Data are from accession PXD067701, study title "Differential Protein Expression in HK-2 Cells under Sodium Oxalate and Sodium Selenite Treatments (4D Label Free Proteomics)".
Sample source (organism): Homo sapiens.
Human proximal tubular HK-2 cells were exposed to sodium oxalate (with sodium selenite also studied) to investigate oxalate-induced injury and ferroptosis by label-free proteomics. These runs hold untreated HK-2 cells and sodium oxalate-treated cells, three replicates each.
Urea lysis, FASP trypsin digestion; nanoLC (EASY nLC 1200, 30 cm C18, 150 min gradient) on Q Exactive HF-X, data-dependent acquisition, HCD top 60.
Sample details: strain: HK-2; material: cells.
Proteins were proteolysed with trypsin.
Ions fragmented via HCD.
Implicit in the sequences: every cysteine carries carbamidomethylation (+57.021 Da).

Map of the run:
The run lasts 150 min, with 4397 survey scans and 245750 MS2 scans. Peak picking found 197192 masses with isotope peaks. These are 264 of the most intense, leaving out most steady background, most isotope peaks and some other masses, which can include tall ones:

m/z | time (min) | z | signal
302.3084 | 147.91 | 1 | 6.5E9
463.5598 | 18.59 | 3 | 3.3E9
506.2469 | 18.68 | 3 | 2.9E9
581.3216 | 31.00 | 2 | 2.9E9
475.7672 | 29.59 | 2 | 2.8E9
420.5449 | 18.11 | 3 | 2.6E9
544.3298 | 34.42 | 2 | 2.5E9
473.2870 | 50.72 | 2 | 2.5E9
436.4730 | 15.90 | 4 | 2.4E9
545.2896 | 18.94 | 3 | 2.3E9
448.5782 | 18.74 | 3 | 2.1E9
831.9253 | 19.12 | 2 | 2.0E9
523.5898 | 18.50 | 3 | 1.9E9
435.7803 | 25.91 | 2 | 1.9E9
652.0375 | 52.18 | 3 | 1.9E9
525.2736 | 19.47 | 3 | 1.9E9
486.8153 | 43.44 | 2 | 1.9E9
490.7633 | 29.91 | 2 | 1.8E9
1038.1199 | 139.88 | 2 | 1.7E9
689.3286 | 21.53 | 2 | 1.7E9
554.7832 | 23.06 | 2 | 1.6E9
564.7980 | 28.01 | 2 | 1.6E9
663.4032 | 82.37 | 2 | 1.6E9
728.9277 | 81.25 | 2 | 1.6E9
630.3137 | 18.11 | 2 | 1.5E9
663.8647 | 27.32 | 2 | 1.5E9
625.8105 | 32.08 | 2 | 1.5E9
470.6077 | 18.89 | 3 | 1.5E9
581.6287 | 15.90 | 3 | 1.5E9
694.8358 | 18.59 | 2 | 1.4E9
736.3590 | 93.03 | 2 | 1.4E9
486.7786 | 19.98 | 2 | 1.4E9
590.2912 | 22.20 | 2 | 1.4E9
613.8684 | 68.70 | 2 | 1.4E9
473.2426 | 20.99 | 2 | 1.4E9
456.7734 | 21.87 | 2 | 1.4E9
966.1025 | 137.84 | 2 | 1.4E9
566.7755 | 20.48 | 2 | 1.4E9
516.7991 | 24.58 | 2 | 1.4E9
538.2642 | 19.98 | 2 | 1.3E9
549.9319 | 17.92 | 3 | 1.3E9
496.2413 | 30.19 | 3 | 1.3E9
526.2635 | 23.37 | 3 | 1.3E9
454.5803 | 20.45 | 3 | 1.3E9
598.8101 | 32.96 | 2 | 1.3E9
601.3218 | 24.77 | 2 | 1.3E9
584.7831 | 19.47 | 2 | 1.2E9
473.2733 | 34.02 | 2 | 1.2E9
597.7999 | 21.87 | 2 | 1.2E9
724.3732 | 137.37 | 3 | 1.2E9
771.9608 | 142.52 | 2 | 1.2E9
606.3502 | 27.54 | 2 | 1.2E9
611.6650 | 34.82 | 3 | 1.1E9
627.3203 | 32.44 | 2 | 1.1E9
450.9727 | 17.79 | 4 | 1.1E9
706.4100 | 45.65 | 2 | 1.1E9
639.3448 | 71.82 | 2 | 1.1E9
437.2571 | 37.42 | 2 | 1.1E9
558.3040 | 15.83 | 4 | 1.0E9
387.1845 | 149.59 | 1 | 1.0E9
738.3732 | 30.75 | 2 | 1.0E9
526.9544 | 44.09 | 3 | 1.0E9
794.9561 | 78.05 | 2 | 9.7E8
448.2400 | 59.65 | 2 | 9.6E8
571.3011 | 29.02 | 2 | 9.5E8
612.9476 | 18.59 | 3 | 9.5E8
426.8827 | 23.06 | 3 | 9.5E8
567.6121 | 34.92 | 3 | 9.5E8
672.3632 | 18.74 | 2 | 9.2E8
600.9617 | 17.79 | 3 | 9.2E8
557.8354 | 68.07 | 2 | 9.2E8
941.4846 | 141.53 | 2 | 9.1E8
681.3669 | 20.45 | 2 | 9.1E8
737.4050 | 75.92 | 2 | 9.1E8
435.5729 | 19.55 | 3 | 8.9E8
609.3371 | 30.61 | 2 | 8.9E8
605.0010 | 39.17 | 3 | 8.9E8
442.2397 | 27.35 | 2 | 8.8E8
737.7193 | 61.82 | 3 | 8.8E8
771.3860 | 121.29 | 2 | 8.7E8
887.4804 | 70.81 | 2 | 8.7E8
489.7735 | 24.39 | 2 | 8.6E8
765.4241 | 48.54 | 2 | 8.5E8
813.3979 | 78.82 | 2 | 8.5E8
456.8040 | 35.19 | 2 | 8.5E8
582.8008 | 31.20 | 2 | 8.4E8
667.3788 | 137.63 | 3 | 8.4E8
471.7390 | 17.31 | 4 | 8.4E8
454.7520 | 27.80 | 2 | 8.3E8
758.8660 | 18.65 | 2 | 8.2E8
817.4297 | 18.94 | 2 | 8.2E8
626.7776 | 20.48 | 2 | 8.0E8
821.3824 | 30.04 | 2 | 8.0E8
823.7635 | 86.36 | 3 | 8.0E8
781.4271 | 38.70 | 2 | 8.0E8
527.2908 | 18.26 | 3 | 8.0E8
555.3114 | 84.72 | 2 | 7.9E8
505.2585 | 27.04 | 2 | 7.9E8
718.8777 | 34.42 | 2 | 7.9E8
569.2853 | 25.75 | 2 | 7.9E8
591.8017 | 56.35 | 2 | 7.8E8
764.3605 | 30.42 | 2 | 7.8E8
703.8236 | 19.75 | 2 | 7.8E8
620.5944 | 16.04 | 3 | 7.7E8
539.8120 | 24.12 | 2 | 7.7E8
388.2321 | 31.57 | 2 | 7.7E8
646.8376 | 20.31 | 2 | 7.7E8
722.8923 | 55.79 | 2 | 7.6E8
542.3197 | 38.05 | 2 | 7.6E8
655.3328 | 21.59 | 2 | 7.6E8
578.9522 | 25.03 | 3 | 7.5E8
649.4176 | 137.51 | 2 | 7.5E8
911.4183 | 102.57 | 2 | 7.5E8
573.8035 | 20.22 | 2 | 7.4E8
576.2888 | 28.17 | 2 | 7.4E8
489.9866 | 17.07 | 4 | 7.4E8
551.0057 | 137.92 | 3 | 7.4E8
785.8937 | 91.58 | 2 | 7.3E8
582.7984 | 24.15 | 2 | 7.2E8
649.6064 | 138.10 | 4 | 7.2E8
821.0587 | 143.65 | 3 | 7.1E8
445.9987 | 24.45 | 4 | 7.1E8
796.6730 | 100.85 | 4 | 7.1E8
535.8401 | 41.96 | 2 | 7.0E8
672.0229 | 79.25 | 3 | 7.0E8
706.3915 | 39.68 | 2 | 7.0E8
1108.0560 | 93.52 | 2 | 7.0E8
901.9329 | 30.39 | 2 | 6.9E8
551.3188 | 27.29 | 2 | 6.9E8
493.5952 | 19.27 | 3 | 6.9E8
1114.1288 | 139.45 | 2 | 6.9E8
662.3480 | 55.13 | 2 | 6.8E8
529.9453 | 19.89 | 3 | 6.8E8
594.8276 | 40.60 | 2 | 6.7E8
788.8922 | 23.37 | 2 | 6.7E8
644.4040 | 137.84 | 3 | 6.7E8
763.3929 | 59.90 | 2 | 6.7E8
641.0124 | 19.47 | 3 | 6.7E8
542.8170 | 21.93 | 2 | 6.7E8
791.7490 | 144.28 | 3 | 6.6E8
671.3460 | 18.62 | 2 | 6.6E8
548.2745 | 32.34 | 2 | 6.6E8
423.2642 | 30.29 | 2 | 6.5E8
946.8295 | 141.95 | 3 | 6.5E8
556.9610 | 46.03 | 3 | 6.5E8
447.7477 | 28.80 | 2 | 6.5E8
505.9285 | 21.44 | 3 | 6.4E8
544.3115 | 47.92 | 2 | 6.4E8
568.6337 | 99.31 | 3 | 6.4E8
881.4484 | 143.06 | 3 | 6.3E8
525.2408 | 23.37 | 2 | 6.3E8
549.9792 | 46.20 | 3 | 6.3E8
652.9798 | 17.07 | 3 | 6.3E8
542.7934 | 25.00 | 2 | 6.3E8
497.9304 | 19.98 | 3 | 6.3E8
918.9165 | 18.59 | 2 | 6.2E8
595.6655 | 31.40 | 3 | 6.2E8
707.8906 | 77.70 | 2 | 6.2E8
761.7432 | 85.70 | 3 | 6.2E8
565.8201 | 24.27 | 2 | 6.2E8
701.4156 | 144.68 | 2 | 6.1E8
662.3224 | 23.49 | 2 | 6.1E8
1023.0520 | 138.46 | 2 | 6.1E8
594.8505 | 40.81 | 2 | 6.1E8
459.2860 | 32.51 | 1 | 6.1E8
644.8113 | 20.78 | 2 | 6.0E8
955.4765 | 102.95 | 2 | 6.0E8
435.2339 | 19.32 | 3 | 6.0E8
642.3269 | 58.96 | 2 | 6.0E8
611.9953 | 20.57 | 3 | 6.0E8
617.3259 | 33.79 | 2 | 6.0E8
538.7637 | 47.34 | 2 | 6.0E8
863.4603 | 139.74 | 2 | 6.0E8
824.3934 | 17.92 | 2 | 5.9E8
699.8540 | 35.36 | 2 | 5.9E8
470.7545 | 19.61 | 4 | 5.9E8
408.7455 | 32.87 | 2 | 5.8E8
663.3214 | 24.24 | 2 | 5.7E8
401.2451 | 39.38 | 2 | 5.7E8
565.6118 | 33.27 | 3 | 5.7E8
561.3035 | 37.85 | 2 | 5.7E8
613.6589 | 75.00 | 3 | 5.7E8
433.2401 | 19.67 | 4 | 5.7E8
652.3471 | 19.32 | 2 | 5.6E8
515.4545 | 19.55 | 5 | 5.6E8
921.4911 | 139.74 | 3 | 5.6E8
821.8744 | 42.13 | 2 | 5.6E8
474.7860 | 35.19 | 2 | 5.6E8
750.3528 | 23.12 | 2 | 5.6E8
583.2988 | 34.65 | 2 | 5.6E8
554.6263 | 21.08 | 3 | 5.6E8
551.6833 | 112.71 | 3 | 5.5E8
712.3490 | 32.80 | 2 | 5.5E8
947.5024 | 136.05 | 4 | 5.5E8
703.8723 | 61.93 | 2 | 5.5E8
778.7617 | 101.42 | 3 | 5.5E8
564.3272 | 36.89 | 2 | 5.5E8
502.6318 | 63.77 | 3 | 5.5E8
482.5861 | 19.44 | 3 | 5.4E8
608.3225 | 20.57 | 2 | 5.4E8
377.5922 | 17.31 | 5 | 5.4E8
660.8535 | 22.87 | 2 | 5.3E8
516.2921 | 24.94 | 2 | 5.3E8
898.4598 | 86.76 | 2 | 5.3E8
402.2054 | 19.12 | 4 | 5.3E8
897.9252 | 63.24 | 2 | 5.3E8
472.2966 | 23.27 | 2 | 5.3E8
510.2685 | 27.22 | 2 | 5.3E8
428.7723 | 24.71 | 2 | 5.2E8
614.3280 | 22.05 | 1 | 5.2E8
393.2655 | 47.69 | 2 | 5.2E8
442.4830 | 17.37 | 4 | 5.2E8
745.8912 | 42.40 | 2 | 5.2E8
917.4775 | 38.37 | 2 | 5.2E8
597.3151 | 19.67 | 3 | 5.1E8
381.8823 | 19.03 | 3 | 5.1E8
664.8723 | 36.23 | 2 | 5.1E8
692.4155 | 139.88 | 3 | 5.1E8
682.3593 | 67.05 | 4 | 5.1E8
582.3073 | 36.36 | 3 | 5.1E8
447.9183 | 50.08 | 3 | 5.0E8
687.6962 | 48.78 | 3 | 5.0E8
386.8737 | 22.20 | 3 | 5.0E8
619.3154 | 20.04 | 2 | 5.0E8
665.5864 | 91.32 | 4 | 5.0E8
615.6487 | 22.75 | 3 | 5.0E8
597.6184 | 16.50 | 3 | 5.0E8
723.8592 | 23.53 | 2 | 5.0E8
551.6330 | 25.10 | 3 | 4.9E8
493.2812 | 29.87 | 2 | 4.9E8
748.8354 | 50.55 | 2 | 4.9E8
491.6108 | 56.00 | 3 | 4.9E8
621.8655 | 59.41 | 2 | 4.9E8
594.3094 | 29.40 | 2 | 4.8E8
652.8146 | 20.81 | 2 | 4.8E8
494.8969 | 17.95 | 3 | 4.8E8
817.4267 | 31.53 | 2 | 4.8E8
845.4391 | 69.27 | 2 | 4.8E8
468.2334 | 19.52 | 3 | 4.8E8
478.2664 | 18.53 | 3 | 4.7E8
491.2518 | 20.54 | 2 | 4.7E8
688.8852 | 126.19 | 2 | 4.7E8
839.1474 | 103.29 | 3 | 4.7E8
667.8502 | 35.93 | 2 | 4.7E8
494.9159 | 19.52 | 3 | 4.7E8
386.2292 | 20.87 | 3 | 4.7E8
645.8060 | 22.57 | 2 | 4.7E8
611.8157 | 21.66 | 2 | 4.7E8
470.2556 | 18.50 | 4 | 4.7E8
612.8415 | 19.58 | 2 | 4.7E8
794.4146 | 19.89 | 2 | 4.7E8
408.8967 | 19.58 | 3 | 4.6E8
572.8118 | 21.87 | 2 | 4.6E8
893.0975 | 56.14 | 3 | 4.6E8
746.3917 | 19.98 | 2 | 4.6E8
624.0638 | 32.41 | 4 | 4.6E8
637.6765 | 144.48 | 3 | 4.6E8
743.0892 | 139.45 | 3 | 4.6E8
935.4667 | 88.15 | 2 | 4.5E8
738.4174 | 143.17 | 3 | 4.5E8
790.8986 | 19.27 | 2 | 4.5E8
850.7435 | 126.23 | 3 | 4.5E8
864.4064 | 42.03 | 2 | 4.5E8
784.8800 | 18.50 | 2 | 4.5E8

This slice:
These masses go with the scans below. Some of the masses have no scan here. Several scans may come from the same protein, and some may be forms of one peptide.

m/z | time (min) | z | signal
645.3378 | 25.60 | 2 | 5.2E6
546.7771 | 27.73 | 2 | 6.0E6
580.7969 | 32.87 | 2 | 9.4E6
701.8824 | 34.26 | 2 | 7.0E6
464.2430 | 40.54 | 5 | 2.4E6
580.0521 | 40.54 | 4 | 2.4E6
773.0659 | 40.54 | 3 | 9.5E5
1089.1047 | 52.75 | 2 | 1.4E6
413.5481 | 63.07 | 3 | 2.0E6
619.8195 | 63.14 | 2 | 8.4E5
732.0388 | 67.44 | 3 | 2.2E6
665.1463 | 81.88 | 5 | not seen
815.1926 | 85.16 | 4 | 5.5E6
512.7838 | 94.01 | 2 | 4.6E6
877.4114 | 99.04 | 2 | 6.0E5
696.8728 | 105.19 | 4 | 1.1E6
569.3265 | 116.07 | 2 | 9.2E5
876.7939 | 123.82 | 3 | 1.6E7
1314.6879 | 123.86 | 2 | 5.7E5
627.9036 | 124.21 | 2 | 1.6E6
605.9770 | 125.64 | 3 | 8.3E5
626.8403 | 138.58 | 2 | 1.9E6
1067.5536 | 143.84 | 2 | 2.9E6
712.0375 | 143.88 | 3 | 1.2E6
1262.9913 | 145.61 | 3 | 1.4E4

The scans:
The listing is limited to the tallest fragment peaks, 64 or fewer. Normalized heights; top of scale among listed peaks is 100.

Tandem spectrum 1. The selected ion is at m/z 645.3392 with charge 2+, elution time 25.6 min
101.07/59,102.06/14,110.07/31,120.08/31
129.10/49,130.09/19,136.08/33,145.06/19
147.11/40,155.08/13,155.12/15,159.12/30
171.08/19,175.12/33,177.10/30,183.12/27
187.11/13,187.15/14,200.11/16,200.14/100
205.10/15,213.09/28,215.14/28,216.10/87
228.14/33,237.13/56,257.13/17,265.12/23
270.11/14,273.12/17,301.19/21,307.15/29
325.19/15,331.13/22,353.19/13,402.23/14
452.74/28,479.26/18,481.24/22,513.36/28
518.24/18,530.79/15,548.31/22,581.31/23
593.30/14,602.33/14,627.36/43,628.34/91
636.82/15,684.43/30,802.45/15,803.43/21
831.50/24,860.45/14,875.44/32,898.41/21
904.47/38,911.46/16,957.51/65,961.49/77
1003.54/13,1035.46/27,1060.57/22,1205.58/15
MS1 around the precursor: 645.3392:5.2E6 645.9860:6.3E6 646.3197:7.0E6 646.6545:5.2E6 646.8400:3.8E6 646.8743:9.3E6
Assigned peaks: 147.11 y1+ | 548.31 y5+ | 904.47 y8+ | 452.74 y8++ | 961.49 y9+ | 481.24 y9++ | 145.06 b2+ | 216.10 b3+ | 129.10 y1-H2O+ | 130.09 y1-NH3+ | 636.82 precursor-NH3++
Assignment: SGAIGPCVSLNSK
Estimated probability: 99%
Protein: Protein transport protein Sec23A (SEC23A, Q15436)

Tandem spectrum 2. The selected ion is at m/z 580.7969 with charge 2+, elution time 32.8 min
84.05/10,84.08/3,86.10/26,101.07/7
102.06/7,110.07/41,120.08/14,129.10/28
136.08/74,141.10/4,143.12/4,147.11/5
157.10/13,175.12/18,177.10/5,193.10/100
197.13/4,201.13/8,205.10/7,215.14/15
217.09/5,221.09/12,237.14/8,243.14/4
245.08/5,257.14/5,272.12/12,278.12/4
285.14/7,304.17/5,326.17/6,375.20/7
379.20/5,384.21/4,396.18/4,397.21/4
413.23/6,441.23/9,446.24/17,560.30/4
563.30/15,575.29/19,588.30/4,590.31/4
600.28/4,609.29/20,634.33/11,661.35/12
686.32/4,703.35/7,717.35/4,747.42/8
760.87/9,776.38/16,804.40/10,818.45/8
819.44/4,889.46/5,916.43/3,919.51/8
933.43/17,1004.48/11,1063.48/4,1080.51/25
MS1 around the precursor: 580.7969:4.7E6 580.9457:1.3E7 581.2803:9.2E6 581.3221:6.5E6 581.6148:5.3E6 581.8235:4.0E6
Assigned peaks: 175.12 y1+ | 590.31 y4+ | 661.35 y5+ | 776.38 y6+ | 889.46 y7+ | 1004.48 y8+ | 157.10 b2+ | 272.12 b3+ | 129.10 a2+ | 84.05 imm Q-NH3 | 86.10 imm L/I | 101.07 imm Q
Assignment: GVDLDAQTWR
Estimated probability: 99%
Protein: Trifunctional purine biosynthetic protein adenosine-3 (GART, P22102)

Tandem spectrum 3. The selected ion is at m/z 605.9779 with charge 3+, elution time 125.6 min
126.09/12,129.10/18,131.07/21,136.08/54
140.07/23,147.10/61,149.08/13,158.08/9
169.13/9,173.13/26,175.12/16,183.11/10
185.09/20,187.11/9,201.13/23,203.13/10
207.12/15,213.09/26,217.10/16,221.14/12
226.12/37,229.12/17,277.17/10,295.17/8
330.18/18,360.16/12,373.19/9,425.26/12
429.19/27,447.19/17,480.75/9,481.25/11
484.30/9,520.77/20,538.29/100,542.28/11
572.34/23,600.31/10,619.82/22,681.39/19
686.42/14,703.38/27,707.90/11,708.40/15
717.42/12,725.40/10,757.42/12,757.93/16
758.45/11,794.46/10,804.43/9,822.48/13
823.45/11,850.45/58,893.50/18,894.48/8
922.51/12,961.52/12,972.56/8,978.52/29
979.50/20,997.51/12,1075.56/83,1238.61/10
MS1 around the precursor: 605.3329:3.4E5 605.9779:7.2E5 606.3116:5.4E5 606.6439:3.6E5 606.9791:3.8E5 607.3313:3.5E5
Assigned peaks: 175.12 y1+ | 572.34 y4+ | 703.38 y5+ | 850.45 y6+ | 1075.56 y8+ | 538.29 y8++ | 619.82 y9++ | 481.25 y7-NH3++ | 213.09 b2-H2O+ | 360.16 b3-H2O+ | 447.19 b4-H2O+ | 373.19 internal PQF | 136.08 imm Y
Assignment: ETFSLYPQFMFHLR
Estimated probability: 99%
Protein: Protein transport protein Sec23A (SEC23A, Q15436)

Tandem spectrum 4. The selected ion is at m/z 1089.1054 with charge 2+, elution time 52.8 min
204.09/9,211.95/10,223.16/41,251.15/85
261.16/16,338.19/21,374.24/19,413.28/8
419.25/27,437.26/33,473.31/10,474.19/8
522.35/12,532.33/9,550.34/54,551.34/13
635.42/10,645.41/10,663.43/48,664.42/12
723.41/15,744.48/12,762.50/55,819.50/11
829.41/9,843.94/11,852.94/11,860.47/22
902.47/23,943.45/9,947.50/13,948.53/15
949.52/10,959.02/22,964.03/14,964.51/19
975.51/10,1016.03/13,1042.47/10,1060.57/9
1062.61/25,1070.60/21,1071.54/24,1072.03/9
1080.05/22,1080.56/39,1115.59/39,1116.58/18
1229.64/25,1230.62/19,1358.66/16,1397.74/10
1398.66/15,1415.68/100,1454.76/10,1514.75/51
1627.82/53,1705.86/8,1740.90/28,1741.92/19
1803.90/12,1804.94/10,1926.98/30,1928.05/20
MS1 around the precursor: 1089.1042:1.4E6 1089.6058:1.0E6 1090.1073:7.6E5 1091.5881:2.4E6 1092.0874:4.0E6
Assigned peaks: 261.16 y2+ | 374.24 y3+ | 473.31 y4+ | 723.41 y6+ | 860.47 y7+ | 947.50 y8+ | 1115.59 y10+ | 1229.64 y11+ | 1358.66 y12+ | 1415.68 y13+ | 1514.75 y14+ | 1627.82 y15+ | 1740.90 y16+ | 964.03 y18++ | 251.15 b2+ | 338.19 b3+ | 437.26 b4+ | 550.34 b5+ | 663.43 b6+ | 762.50 b7+ | 819.50 b8+ | 1062.61 b10+ | 1454.76 b14+ | 852.94 b16++ | 902.47 b17++ | 959.02 b18++ | 1016.03 b19++ | 1398.66 y13-NH3+ | 419.25 b4-H2O+ | 532.33 b5-H2O+ | 645.41 b6-H2O+ | 744.48 b7-H2O+ | 843.94 b16-H2O++ | 223.16 a2+ | 1080.56 precursor-NH3++
Assignment: HLSVILVGENPASHSYVLNK
Estimated probability: 99%
Protein: Bifunctional methylenetetrahydrofolate dehydrogenase/cyclohydrolase, mitochondrial (MTHFD2, P13995)

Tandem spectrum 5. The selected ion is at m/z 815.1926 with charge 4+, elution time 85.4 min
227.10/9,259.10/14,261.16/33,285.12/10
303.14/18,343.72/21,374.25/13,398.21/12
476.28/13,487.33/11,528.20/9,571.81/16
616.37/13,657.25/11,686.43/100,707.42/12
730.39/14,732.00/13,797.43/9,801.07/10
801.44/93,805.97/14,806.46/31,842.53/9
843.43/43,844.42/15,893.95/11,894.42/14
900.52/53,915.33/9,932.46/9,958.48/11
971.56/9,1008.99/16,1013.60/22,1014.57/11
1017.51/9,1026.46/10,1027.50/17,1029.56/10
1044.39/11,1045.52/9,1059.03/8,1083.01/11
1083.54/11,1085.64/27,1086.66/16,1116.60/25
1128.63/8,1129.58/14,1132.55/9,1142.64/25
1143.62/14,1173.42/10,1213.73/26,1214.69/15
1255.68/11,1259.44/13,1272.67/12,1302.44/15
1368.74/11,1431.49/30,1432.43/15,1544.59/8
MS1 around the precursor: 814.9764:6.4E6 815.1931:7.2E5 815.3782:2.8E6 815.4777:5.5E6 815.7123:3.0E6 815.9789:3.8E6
Assigned peaks: 730.39 y14++ | 843.43 y16++ | 893.95 y17++ | 958.48 y18++ | 1008.99 y19++ | 1029.56 b11+ | 1142.64 b12+ | 571.81 y11-H2O++
Assignment: TAPVQAPPAPVIVTETPEPAMTSGVYRPPGAR
Estimated probability: 60%
Alternative assignments: something else, 40%
Protein: Protein CDV3 homolog (CDV3, Q9UKY7), if the peptide is right

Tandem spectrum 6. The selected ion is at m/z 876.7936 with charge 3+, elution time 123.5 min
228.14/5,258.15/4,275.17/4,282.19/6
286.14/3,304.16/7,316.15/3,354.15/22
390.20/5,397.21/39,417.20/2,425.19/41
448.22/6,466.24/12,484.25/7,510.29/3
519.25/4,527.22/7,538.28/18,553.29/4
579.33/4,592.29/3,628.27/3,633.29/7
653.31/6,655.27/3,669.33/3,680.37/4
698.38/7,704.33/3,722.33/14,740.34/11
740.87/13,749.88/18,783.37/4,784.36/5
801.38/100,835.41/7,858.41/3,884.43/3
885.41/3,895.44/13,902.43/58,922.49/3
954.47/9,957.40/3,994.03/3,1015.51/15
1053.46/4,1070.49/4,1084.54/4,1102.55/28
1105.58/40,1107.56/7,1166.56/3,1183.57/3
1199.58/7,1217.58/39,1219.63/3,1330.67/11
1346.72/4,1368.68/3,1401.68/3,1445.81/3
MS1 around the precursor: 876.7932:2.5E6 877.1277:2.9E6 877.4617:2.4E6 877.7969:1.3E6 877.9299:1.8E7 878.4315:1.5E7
Assigned peaks: 304.16 y2+ | 669.33 y5+ | 895.44 y7+ | 448.22 y7++ | 1105.58 y9+ | 553.29 y9++ | 1346.72 y11+ | 228.14 b2+ | 957.40 b9+ | 1070.49 b10+ | 1183.57 b11+ | 1053.46 b10-NH3+
Assignment: LNNDDNVDGLLVQLPLPEHIDER
Estimated probability: 90%
Protein: Bifunctional methylenetetrahydrofolate dehydrogenase/cyclohydrolase, mitochondrial (MTHFD2, P13995)

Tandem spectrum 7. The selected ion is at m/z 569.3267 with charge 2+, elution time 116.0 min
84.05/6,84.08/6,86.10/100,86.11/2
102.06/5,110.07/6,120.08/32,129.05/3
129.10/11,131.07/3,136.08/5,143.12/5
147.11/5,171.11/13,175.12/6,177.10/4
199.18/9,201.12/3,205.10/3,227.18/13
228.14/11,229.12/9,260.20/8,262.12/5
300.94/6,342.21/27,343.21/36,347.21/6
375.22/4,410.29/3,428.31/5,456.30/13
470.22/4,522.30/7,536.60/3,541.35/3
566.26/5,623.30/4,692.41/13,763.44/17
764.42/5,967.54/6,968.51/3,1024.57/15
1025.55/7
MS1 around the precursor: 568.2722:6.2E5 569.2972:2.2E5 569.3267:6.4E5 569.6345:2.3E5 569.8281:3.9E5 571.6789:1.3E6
Assigned peaks: 147.11 y1+ | 260.20 y2+ | 375.22 y3+ | 522.30 y4+ | 692.41 y6+ | 763.44 y7+ | 967.54 y9+ | 1024.57 y10+ | 171.11 b2+ | 228.14 b3+ | 129.10 y1-H2O+ | 143.12 a2+ | 177.10 internal GF-CO | 201.12 internal DL-CO | 205.10 internal GF | 229.12 internal DL | 262.12 internal GGF | 84.08 imm K-NH3 | 86.10 imm L/I | 120.08 imm F
Assignment: LGGFAGLFDLK
Estimated probability: 99%
Protein: Trifunctional purine biosynthetic protein adenosine-3 (GART, P22102)

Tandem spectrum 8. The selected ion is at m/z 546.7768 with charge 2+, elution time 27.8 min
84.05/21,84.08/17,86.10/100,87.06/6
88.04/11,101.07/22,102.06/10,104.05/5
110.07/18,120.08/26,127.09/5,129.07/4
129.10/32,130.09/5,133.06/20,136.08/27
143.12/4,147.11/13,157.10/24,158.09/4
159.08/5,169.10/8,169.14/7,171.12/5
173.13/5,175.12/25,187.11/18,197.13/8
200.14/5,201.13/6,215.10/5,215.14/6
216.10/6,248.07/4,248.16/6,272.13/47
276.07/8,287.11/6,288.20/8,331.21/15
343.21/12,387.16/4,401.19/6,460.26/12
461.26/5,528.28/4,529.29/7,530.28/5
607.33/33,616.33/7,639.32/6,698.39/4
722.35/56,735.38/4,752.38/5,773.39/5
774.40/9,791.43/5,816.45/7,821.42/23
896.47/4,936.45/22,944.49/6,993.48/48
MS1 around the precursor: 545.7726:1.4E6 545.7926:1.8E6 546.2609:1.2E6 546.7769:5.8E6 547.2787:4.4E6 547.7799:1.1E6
Assigned peaks: 175.12 y1+ | 331.21 y3+ | 460.26 y4+ | 607.33 y5+ | 722.35 y6+ | 821.42 y7+ | 936.45 y8+ | 993.48 y9+ | 157.10 b2+ | 272.13 b3+ | 158.09 y1-NH3+ | 129.10 a2+ | 187.11 internal DV-CO | 215.10 internal DV | 387.16 internal GDVD | 84.05 imm E-H2O | 88.04 imm D | 102.06 imm E | 120.08 imm F
Assignment: VGDVDFEGVR
Estimated probability: 99%
Protein: Bifunctional methylenetetrahydrofolate dehydrogenase/cyclohydrolase, mitochondrial (MTHFD2, P13995)

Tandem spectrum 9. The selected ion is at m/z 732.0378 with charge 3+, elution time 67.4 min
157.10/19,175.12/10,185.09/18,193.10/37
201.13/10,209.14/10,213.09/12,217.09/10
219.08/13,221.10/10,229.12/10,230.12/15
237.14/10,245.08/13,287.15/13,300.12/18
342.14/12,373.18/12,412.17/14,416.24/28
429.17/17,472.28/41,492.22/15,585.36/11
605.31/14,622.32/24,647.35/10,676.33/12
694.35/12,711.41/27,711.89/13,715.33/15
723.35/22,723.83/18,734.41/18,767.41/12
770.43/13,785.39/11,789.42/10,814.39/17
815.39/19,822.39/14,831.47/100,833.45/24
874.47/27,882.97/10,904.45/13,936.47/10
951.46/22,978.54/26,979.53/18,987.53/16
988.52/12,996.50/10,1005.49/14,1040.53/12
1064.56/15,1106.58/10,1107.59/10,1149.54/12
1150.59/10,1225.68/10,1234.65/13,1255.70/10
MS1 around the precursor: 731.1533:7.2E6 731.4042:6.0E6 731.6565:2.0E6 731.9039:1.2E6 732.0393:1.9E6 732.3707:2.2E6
Assigned peaks: 734.41 y7+ | 831.47 y8+ | 416.24 y8++ | 978.54 y9+ | 1106.58 y10+ | 622.32 b6+ | 785.39 b7+ | 201.13 y2-NH3+ | 996.50 y18-NH3++ | 492.22 b5-NH3+
Assignment: QGPPEIYSDTQFPSLQSTAK
Estimated probability: 90%
Protein: Protein CDV3 homolog (CDV3, Q9UKY7)

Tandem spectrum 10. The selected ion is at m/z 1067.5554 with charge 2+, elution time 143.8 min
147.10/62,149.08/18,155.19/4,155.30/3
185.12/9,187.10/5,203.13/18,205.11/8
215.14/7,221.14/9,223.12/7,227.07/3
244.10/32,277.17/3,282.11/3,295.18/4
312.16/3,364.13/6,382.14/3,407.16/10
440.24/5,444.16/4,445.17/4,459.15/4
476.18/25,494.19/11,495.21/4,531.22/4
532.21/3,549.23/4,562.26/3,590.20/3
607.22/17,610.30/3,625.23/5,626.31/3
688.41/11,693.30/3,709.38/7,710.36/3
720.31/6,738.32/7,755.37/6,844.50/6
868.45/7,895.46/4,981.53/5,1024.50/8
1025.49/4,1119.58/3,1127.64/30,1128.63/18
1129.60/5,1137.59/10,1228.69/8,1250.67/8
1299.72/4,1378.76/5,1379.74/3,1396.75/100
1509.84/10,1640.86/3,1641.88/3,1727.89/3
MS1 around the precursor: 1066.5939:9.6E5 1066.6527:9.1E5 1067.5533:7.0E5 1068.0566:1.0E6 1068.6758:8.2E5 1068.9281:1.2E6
Assigned peaks: 688.41 y5+ | 844.50 y7+ | 1127.64 y9+ | 1228.69 y10+ | 1299.72 y11+ | 1396.75 y12+ | 1509.84 y13+ | 1640.86 y14+ | 1727.89 y15+ | 244.10 b2+ | 407.16 b3+ | 494.19 b4+ | 625.23 b5+ | 738.32 b6+ | 1378.76 y12-H2O+ | 1379.74 y12-NH3+ | 227.07 b2-NH3+ | 476.18 b4-H2O+ | 607.22 b5-H2O+ | 720.31 b6-H2O+ | 364.13 internal YSM-H2O | 382.14 internal YSM | 610.30 internal PATPWG
Assignment: DQYSMLPATPWGVWEIIK
Estimated probability: 99%
Protein: Bifunctional methylenetetrahydrofolate dehydrogenase/cyclohydrolase, mitochondrial (MTHFD2, P13995)

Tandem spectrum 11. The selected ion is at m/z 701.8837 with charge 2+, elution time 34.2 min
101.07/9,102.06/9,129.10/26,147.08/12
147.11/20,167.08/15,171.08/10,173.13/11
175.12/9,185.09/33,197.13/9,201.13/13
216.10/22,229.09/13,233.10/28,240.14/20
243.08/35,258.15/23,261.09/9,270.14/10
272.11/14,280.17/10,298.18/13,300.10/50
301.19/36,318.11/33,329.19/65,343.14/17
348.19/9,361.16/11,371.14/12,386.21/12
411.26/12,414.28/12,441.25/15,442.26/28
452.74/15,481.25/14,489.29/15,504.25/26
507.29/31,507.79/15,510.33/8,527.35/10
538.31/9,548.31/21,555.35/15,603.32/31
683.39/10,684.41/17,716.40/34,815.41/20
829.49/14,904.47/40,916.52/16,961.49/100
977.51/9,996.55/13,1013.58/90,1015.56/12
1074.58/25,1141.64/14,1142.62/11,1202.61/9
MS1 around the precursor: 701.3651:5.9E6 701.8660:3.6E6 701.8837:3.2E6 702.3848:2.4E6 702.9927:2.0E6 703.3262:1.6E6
Relative to scan 1, the neutral mass is about 113.09 Da heavier. Recurring here: scan 1's y1+, y5+, y8+, y8++, y9+ and y9++. Moved by the same mass: that scan's b3+ to 329.19 (b4+ here).
Assigned peaks: 147.11 y1+ | 348.19 y3+ | 548.31 y5+ | 904.47 y8+ | 452.74 y8++ | 961.49 y9+ | 481.25 y9++ | 1074.58 y10+ | 201.13 b2+ | 329.19 b4+ | 129.10 y1-H2O+ | 240.14 b3-H2O+ | 173.13 a2+ | 301.19 a4+ | 216.10 internal SGA
Assignment: ISGAIGPCVSLNSK
Estimated probability: 99%
Protein: Protein transport protein Sec23A (SEC23A, Q15436)

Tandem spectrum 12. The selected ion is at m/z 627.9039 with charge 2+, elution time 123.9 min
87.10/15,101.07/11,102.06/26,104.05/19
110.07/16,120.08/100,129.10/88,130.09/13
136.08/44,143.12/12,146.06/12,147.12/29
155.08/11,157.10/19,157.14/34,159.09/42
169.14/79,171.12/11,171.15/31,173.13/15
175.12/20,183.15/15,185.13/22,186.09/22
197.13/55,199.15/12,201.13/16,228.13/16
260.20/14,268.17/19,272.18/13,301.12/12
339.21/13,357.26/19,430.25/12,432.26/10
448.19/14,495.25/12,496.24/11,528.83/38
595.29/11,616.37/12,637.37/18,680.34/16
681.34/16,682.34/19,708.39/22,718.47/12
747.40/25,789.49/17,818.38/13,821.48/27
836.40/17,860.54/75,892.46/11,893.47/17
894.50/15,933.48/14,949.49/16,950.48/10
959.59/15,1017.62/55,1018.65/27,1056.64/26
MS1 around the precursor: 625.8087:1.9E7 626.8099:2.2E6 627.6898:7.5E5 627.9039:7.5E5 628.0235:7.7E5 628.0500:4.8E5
Assigned peaks: 147.12 y1+ | 260.20 y2+ | 357.26 y3+ | 718.47 y6+ | 789.49 y7+ | 860.54 y8+ | 959.59 y9+ | 1056.64 y10+ | 528.83 y10++ | 199.15 b2+ | 129.10 y1-H2O+ | 130.09 y1-NH3+ | 171.15 a2+ | 268.17 internal PVA | 339.21 internal PVAA | 120.08 imm F
Assignment: VVPVAALFTPLK
Estimated probability: 99%
Protein: Protein transport protein Sec23A (SEC23A, Q15436)

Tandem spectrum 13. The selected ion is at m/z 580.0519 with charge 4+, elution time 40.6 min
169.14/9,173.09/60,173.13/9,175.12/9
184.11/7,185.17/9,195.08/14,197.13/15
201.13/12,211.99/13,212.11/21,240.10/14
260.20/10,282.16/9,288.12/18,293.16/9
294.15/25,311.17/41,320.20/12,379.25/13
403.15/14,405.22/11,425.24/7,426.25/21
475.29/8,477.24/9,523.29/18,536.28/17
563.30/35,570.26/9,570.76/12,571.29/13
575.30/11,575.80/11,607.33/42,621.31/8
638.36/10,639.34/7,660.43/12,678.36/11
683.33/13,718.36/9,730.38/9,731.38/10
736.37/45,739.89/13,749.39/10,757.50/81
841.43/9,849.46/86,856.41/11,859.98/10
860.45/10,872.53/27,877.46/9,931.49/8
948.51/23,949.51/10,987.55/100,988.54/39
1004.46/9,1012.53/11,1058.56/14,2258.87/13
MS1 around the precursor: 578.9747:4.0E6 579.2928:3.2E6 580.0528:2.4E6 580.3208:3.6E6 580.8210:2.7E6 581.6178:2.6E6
Assigned peaks: 175.12 y1+ | 426.25 y4+ | 563.30 y5+ | 607.33 y11++ | 405.22 y11+++ | 731.38 y13++ | 638.36 y17+++ | 856.41 b7+ | 1058.56 y10-H2O+ | 948.51 y17-NH3++ | 575.80 precursor-NH3++++
Assignment: CEDRPVVFTHLLTADHGPPR
Estimated probability: 90%
Protein: UPF0598 protein C8orf82 (C8orf82, Q6P1X6)

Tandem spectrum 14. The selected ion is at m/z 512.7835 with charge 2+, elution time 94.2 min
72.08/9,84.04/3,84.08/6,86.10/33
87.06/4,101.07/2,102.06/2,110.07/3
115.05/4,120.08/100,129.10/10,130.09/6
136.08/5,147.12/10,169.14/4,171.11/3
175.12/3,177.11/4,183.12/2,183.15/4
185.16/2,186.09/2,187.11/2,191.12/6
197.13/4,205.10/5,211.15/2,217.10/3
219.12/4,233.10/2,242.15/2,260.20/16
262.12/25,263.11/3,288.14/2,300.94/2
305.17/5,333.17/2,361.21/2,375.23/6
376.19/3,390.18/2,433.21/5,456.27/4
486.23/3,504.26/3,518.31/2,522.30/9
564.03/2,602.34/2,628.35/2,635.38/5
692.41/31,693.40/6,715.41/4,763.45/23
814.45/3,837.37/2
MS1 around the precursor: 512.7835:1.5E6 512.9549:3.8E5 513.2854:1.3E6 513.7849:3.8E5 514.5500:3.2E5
Relative to scan 7, the neutral mass is about 113.09 Da lighter. Recurring here: that scan's y1+, y2+, y3+, y4+, y6+ and y7+. Shifted by that mass: scan 7's b3+ to 115.05 (b2+ here).
Assigned peaks: 147.12 y1+ | 260.20 y2+ | 375.23 y3+ | 522.30 y4+ | 635.38 y5+ | 692.41 y6+ | 763.45 y7+ | 115.05 b2+ | 262.12 b3+ | 390.18 b5+ | 129.10 y1-H2O+ | 130.09 y1-NH3+ | 87.06 a2+ | 504.26 precursor-NH3++ | 171.11 internal GL | 191.12 internal FA-CO | 219.12 internal FA | 433.21 internal GLFD | 84.08 imm K-NH3 | 86.10 imm L/I | 120.08 imm F
Assignment: GGFAGLFDLK
Estimated probability: 99%
Protein: Trifunctional purine biosynthetic protein adenosine-3 (GART, P22102)

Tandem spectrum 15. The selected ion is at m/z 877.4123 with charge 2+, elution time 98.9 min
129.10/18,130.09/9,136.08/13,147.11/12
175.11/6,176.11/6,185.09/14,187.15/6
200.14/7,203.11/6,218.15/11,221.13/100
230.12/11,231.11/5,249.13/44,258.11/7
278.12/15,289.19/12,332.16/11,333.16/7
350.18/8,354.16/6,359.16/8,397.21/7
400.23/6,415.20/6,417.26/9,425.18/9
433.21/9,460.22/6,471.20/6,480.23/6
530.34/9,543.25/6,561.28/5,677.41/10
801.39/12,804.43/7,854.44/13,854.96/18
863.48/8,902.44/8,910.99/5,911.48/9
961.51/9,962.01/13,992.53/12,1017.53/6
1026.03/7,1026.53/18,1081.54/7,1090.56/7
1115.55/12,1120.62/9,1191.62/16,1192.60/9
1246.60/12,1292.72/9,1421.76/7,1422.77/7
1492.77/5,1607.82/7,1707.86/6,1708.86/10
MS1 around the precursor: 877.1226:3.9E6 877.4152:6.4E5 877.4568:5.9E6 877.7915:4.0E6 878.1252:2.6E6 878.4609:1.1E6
Assigned peaks: 147.11 y1+ | 1115.55 y10+ | 1246.60 y11+ | 278.12 b3+ | 129.10 y1-H2O+ | 130.09 y1-NH3+ | 136.08 imm Y
Assignment: GGYMVMGDSFNTSLFK
Estimated probability: 75%
Alternative assignments: something else, 25%
Protein: Protein transport protein Sec23A (SEC23A, Q15436) (or a close relative), if the peptide is right

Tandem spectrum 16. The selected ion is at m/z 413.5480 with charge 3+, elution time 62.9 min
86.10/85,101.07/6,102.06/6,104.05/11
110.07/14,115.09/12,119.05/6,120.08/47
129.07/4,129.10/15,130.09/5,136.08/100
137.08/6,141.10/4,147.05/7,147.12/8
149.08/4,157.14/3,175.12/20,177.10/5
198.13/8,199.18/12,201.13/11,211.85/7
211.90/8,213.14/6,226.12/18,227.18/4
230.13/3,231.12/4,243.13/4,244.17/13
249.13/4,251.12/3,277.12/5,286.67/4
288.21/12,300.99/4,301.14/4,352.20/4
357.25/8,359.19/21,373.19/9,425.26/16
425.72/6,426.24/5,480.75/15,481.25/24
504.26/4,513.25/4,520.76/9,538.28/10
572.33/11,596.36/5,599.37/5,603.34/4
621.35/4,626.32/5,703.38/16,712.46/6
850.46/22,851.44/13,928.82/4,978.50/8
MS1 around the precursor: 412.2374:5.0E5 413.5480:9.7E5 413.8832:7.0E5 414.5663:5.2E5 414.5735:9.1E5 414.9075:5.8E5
Against scan 3, this peptide measures about 577.29 Da lighter. Shared peaks include that scan's y1+, y4+, y5+, y6+ and y8++.
Assigned peaks: 175.12 y1+ | 288.21 y2+ | 425.26 y3+ | 213.14 y3++ | 572.33 y4+ | 286.67 y4++ | 703.38 y5+ | 352.20 y5++ | 850.46 y6+ | 425.72 y6++ | 978.50 y7+ | 538.28 y8++ | 359.19 y8+++ | 481.25 y7-NH3++ | 198.13 internal PQ-CO | 226.12 internal PQ | 373.19 internal PQF | 86.10 imm L/I | 101.07 imm Q | 104.05 imm M | 110.07 imm H | 120.08 imm F | 136.08 imm Y | 137.08 imm Y isotope
Assignment: YPQFMFHLR
Estimated probability: 99%
Protein: Protein transport protein Sec23A (SEC23A, Q15436) (or a close relative)

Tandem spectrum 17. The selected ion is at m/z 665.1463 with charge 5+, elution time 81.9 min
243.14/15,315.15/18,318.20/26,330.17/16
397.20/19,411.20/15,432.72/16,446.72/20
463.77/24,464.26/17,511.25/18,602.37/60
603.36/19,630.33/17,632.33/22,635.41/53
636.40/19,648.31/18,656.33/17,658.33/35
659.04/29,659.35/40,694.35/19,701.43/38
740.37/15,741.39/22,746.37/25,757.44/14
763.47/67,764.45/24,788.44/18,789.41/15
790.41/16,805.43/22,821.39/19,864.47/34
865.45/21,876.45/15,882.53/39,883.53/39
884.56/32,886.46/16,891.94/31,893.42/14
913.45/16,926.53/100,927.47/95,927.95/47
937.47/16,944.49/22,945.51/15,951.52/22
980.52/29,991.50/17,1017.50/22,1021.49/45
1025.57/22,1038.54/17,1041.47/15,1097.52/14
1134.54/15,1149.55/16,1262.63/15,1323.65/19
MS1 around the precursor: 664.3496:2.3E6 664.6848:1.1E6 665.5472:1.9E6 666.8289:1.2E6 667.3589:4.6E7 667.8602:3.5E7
Assigned peaks: 635.41 y5+ | 318.20 y5++ | 763.47 y7+ | 926.53 y8+ | 463.77 y8++ | 876.45 y16++ | 630.33 y17+++ | 658.33 b5+ | 821.39 b6+ | 411.20 b6++ | 446.72 b7++ | 1021.49 b8+ | 511.25 b8++ | 1134.54 b9+ | 891.94 b15++ | 1041.47 b18++ | 1323.65 y24-H2O++
Assignment: FERPQYAEILADHPDAPMSQVYGAPHLLR
Estimated probability: 90%
Protein: Mortality factor 4-like protein 1 (MORF4L1, Q9UBU8)

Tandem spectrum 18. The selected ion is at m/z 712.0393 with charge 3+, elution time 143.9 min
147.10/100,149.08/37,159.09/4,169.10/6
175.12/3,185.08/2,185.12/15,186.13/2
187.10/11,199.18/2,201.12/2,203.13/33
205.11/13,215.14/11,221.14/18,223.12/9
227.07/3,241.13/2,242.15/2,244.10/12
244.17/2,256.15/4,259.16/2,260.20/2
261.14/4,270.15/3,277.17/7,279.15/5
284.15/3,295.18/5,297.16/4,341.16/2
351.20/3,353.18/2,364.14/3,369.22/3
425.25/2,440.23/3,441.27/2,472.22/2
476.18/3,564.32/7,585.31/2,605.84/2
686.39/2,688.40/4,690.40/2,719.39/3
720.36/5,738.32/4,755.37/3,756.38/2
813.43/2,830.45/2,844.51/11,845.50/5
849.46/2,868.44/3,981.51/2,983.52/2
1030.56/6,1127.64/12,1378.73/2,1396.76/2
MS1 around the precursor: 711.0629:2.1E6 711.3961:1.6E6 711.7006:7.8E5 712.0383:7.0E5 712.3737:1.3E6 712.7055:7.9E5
Same neutral mass as scan 10, at another charge and at about the same time. Shared peaks include scan 10's b2+, b6+, y5+, y7+, y9+ and y12+.
Assigned peaks: 260.20 y2+ | 688.40 y5+ | 844.51 y7+ | 1030.56 y8+ | 1127.64 y9+ | 564.32 y9++ | 1396.76 y12+ | 244.10 b2+ | 738.32 b6+ | 605.84 y10-H2O++ | 1378.73 y12-H2O+ | 227.07 b2-NH3+ | 476.18 b4-H2O+ | 159.09 imm W
Assignment: DQYSMLPATPWGVWEIIK
Estimated probability: 80%
Alternative assignments: something else, 20%
Protein: Bifunctional methylenetetrahydrofolate dehydrogenase/cyclohydrolase, mitochondrial (MTHFD2, P13995), if the peptide is right

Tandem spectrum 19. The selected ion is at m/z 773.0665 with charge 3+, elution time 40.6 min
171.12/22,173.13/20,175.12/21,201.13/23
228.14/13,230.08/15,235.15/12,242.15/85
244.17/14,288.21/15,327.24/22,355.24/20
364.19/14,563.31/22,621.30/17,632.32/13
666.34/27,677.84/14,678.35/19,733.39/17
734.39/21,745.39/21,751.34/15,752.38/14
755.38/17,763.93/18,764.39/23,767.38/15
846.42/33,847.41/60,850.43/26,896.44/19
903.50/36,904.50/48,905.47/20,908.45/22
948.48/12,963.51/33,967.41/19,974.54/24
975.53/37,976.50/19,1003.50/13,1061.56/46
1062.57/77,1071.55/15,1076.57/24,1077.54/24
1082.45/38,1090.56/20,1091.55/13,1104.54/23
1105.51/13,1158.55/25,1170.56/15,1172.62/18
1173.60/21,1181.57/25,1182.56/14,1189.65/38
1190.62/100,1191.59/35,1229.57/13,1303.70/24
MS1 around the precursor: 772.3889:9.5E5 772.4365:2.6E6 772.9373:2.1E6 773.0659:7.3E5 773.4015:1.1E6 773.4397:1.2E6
Assigned peaks: 175.12 y1+ | 563.31 y5+ | 678.35 y6+ | 850.43 y8+ | 963.51 y9+ | 1104.54 b9+ | 621.30 b10++ | 677.84 b11++ | 734.39 b12++ | 767.38 precursor-NH3+++
Assignment: CEDRPVVFTHLLTADHGPPR
Estimated probability: 90%
Protein: UPF0598 protein C8orf82 (C8orf82, Q6P1X6)

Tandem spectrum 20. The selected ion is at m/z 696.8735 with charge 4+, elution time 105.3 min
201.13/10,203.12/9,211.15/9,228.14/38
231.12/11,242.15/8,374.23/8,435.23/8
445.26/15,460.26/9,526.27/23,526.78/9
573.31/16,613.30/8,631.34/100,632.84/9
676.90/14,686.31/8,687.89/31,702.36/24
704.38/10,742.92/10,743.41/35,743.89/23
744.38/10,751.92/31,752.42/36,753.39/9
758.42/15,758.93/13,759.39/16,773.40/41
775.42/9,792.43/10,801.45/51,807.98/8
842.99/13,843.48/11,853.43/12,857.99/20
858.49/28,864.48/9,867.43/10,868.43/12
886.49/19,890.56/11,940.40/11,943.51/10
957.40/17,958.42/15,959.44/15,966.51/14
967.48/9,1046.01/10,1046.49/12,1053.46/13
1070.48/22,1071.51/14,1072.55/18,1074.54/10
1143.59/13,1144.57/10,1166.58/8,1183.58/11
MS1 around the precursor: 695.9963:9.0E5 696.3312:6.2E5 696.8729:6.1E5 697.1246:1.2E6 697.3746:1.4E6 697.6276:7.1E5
Relative to scan 6, the neutral mass is about 156.11 Da heavier. Recurring here: scan 6's b2+, b9+, b10+ and b11+. Shifted by that mass, divided by the ion's charge: that scan's y2+ to 460.26 (y3+ here), y7++ to 526.27 (y8++ here), y9++ to 631.34 (y10++ here).
Assigned peaks: 460.26 y3+ | 526.27 y8++ | 631.34 y10++ | 687.89 y11++ | 751.92 y12++ | 801.45 y13++ | 857.99 y14++ | 228.14 b2+ | 957.40 b9+ | 1070.48 b10+ | 1183.58 b11+ | 742.92 y12-H2O++ | 743.41 y12-NH3++ | 792.43 y13-H2O++ | 1053.46 b10-NH3+ | 752.42 y12++ isotope | 858.49 y14++ isotope
Assignment: LNNDDNVDGLLVQLPLPEHIDERR
Estimated probability: 90%
Protein: Bifunctional methylenetetrahydrofolate dehydrogenase/cyclohydrolase, mitochondrial (MTHFD2, P13995)

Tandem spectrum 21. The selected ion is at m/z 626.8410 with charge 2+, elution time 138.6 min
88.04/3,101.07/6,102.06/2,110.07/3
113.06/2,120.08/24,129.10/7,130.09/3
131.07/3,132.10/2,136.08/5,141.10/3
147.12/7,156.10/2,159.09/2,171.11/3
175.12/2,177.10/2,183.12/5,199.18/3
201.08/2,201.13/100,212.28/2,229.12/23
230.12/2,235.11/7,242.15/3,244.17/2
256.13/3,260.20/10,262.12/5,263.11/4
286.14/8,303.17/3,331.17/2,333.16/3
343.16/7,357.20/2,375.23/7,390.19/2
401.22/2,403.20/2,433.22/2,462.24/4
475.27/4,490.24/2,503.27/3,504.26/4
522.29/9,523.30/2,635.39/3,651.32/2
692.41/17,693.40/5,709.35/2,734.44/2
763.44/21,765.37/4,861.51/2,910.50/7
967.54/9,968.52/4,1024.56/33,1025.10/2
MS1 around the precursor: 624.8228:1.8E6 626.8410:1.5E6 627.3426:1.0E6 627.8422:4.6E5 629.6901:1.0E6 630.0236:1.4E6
Compared with scan 7, this peptide measures about 115.03 Da heavier. Shared peaks include scan 7's y1+, y2+, y3+, y6+, y7+, y9+ and y10+. Shifted by that mass: scan 7's b2+ to 286.14 (b3+ here), b3+ to 343.16 (b4+ here).
Assigned peaks: 147.12 y1+ | 260.20 y2+ | 375.23 y3+ | 635.39 y5+ | 692.41 y6+ | 763.44 y7+ | 910.50 y8+ | 967.54 y9+ | 1024.56 y10+ | 229.12 b2+ | 286.14 b3+ | 343.16 b4+ | 490.24 b5+ | 129.10 y1-H2O+ | 130.09 y1-NH3+ | 475.27 y9-H2O++ | 88.04 a1+ | 201.13 a2+ | 462.24 a5+ | 171.11 internal LG | 235.11 internal FD-CO | 242.15 internal AGL | 262.12 internal GGF | 263.11 internal FD | 333.16 internal GGFA | 433.22 internal GLFD | 120.08 imm F
Assignment: DLGGFAGLFDLK
Estimated probability: 99%
Protein: Trifunctional purine biosynthetic protein adenosine-3 (GART, P22102)

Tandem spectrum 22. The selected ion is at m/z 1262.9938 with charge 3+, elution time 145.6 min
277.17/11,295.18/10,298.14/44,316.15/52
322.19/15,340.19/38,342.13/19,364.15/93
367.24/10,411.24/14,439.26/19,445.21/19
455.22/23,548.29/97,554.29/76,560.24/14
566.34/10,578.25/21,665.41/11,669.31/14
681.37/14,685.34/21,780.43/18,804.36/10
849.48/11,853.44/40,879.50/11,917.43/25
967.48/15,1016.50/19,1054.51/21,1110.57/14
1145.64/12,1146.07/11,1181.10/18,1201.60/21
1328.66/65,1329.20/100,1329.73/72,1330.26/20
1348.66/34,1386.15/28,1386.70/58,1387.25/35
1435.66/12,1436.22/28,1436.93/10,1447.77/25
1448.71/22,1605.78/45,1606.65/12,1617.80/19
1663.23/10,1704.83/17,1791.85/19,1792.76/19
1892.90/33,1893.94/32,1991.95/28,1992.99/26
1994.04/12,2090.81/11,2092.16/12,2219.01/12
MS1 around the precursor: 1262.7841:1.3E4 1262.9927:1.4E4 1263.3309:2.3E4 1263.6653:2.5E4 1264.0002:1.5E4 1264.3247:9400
Assigned peaks: 322.19 y2+ | 548.29 y4+ | 685.34 y5+ | 853.44 y7+ | 967.48 y8+ | 1054.51 y9+ | 1201.60 y10+ | 1348.66 y11+ | 1617.80 y14+ | 1181.10 y23++ | 316.15 b3+ | 578.25 b5+ | 804.36 b7+ | 917.43 b8+ | 1016.50 b9+ | 298.14 b3-H2O+ | 445.21 b4-H2O+ | 560.24 b5-H2O+ | 340.19 internal PEL | 342.13 internal DPE | 364.15 internal TFD | 439.26 internal PELV | 455.22 internal DPEL | 554.29 internal PELVD
Assignment: DVTFDPELVDPVVAAGAVVTSSGIVFFSNPAHPEFR
Estimated probability: 90%
Protein: Sialidase-1 (NEU1, Q99519)

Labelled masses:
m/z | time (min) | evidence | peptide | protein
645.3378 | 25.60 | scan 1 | SGAIGPCVSLNSK | SEC23A
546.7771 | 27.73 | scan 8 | VGDVDFEGVR | MTHFD2
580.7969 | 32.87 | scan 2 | GVDLDAQTWR | GART
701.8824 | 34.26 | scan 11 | ISGAIGPCVSLNSK | SEC23A
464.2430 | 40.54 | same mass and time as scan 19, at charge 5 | CEDRPVVFTHLLTADHGPPR | C8orf82
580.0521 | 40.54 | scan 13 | CEDRPVVFTHLLTADHGPPR | C8orf82
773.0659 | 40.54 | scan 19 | CEDRPVVFTHLLTADHGPPR | C8orf82
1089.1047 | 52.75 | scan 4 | HLSVILVGENPASHSYVLNK | MTHFD2
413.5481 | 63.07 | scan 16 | YPQFMFHLR | SEC23A (or a close relative)
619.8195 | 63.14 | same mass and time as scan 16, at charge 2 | YPQFMFHLR | SEC23A (or a close relative)
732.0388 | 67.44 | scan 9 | QGPPEIYSDTQFPSLQSTAK | CDV3
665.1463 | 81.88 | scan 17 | FERPQYAEILADHPDAPMSQVYGAPHLLR | MORF4L1
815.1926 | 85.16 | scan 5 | TAPVQAPPAPVIVTETPEPAMTSGVYRPPGAR (uncertain) | CDV3, if the peptide is right
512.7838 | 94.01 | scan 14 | GGFAGLFDLK | GART
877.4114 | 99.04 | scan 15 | GGYMVMGDSFNTSLFK (uncertain) | SEC23A (or a close relative), if the peptide is right
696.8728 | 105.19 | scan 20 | LNNDDNVDGLLVQLPLPEHIDERR | MTHFD2
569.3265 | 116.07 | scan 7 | LGGFAGLFDLK | GART
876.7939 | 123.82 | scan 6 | LNNDDNVDGLLVQLPLPEHIDER | MTHFD2
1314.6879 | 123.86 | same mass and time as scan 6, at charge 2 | LNNDDNVDGLLVQLPLPEHIDER | MTHFD2
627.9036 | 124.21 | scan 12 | VVPVAALFTPLK | SEC23A
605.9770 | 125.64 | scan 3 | ETFSLYPQFMFHLR | SEC23A
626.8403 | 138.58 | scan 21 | DLGGFAGLFDLK | GART
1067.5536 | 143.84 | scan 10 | DQYSMLPATPWGVWEIIK | MTHFD2
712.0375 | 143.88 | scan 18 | DQYSMLPATPWGVWEIIK (uncertain) | MTHFD2, if the peptide is right
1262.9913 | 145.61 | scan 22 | DVTFDPELVDPVVAAGAVVTSSGIVFFSNPAHPEFR | NEU1

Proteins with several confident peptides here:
- Scans 1, 3, 11, 12 and 16: 5 peptides of Protein transport protein Sec23A (SEC23A, Q15436). These scans cover residues 35-46, 416-429 and 572-585 of its 765 residues. 1 of the peptides could also come from a close relative. Scan 15 may belong here too.
- Scans 2, 7, 14 and 21: 4 peptides of Trifunctional purine biosynthetic protein adenosine-3 (GART, P22102). These scans cover residues 469-480 and 699-708 of its 1010 residues.
- Scans 4, 6, 8, 10 and 20: 5 peptides of Bifunctional methylenetetrahydrofolate dehydrogenase/cyclohydrolase, mitochondrial (MTHFD2, P13995). These scans cover residues 69-88, 120-143, 168-185 and 290-299 of its 350 residues. Scan 18 may belong here too.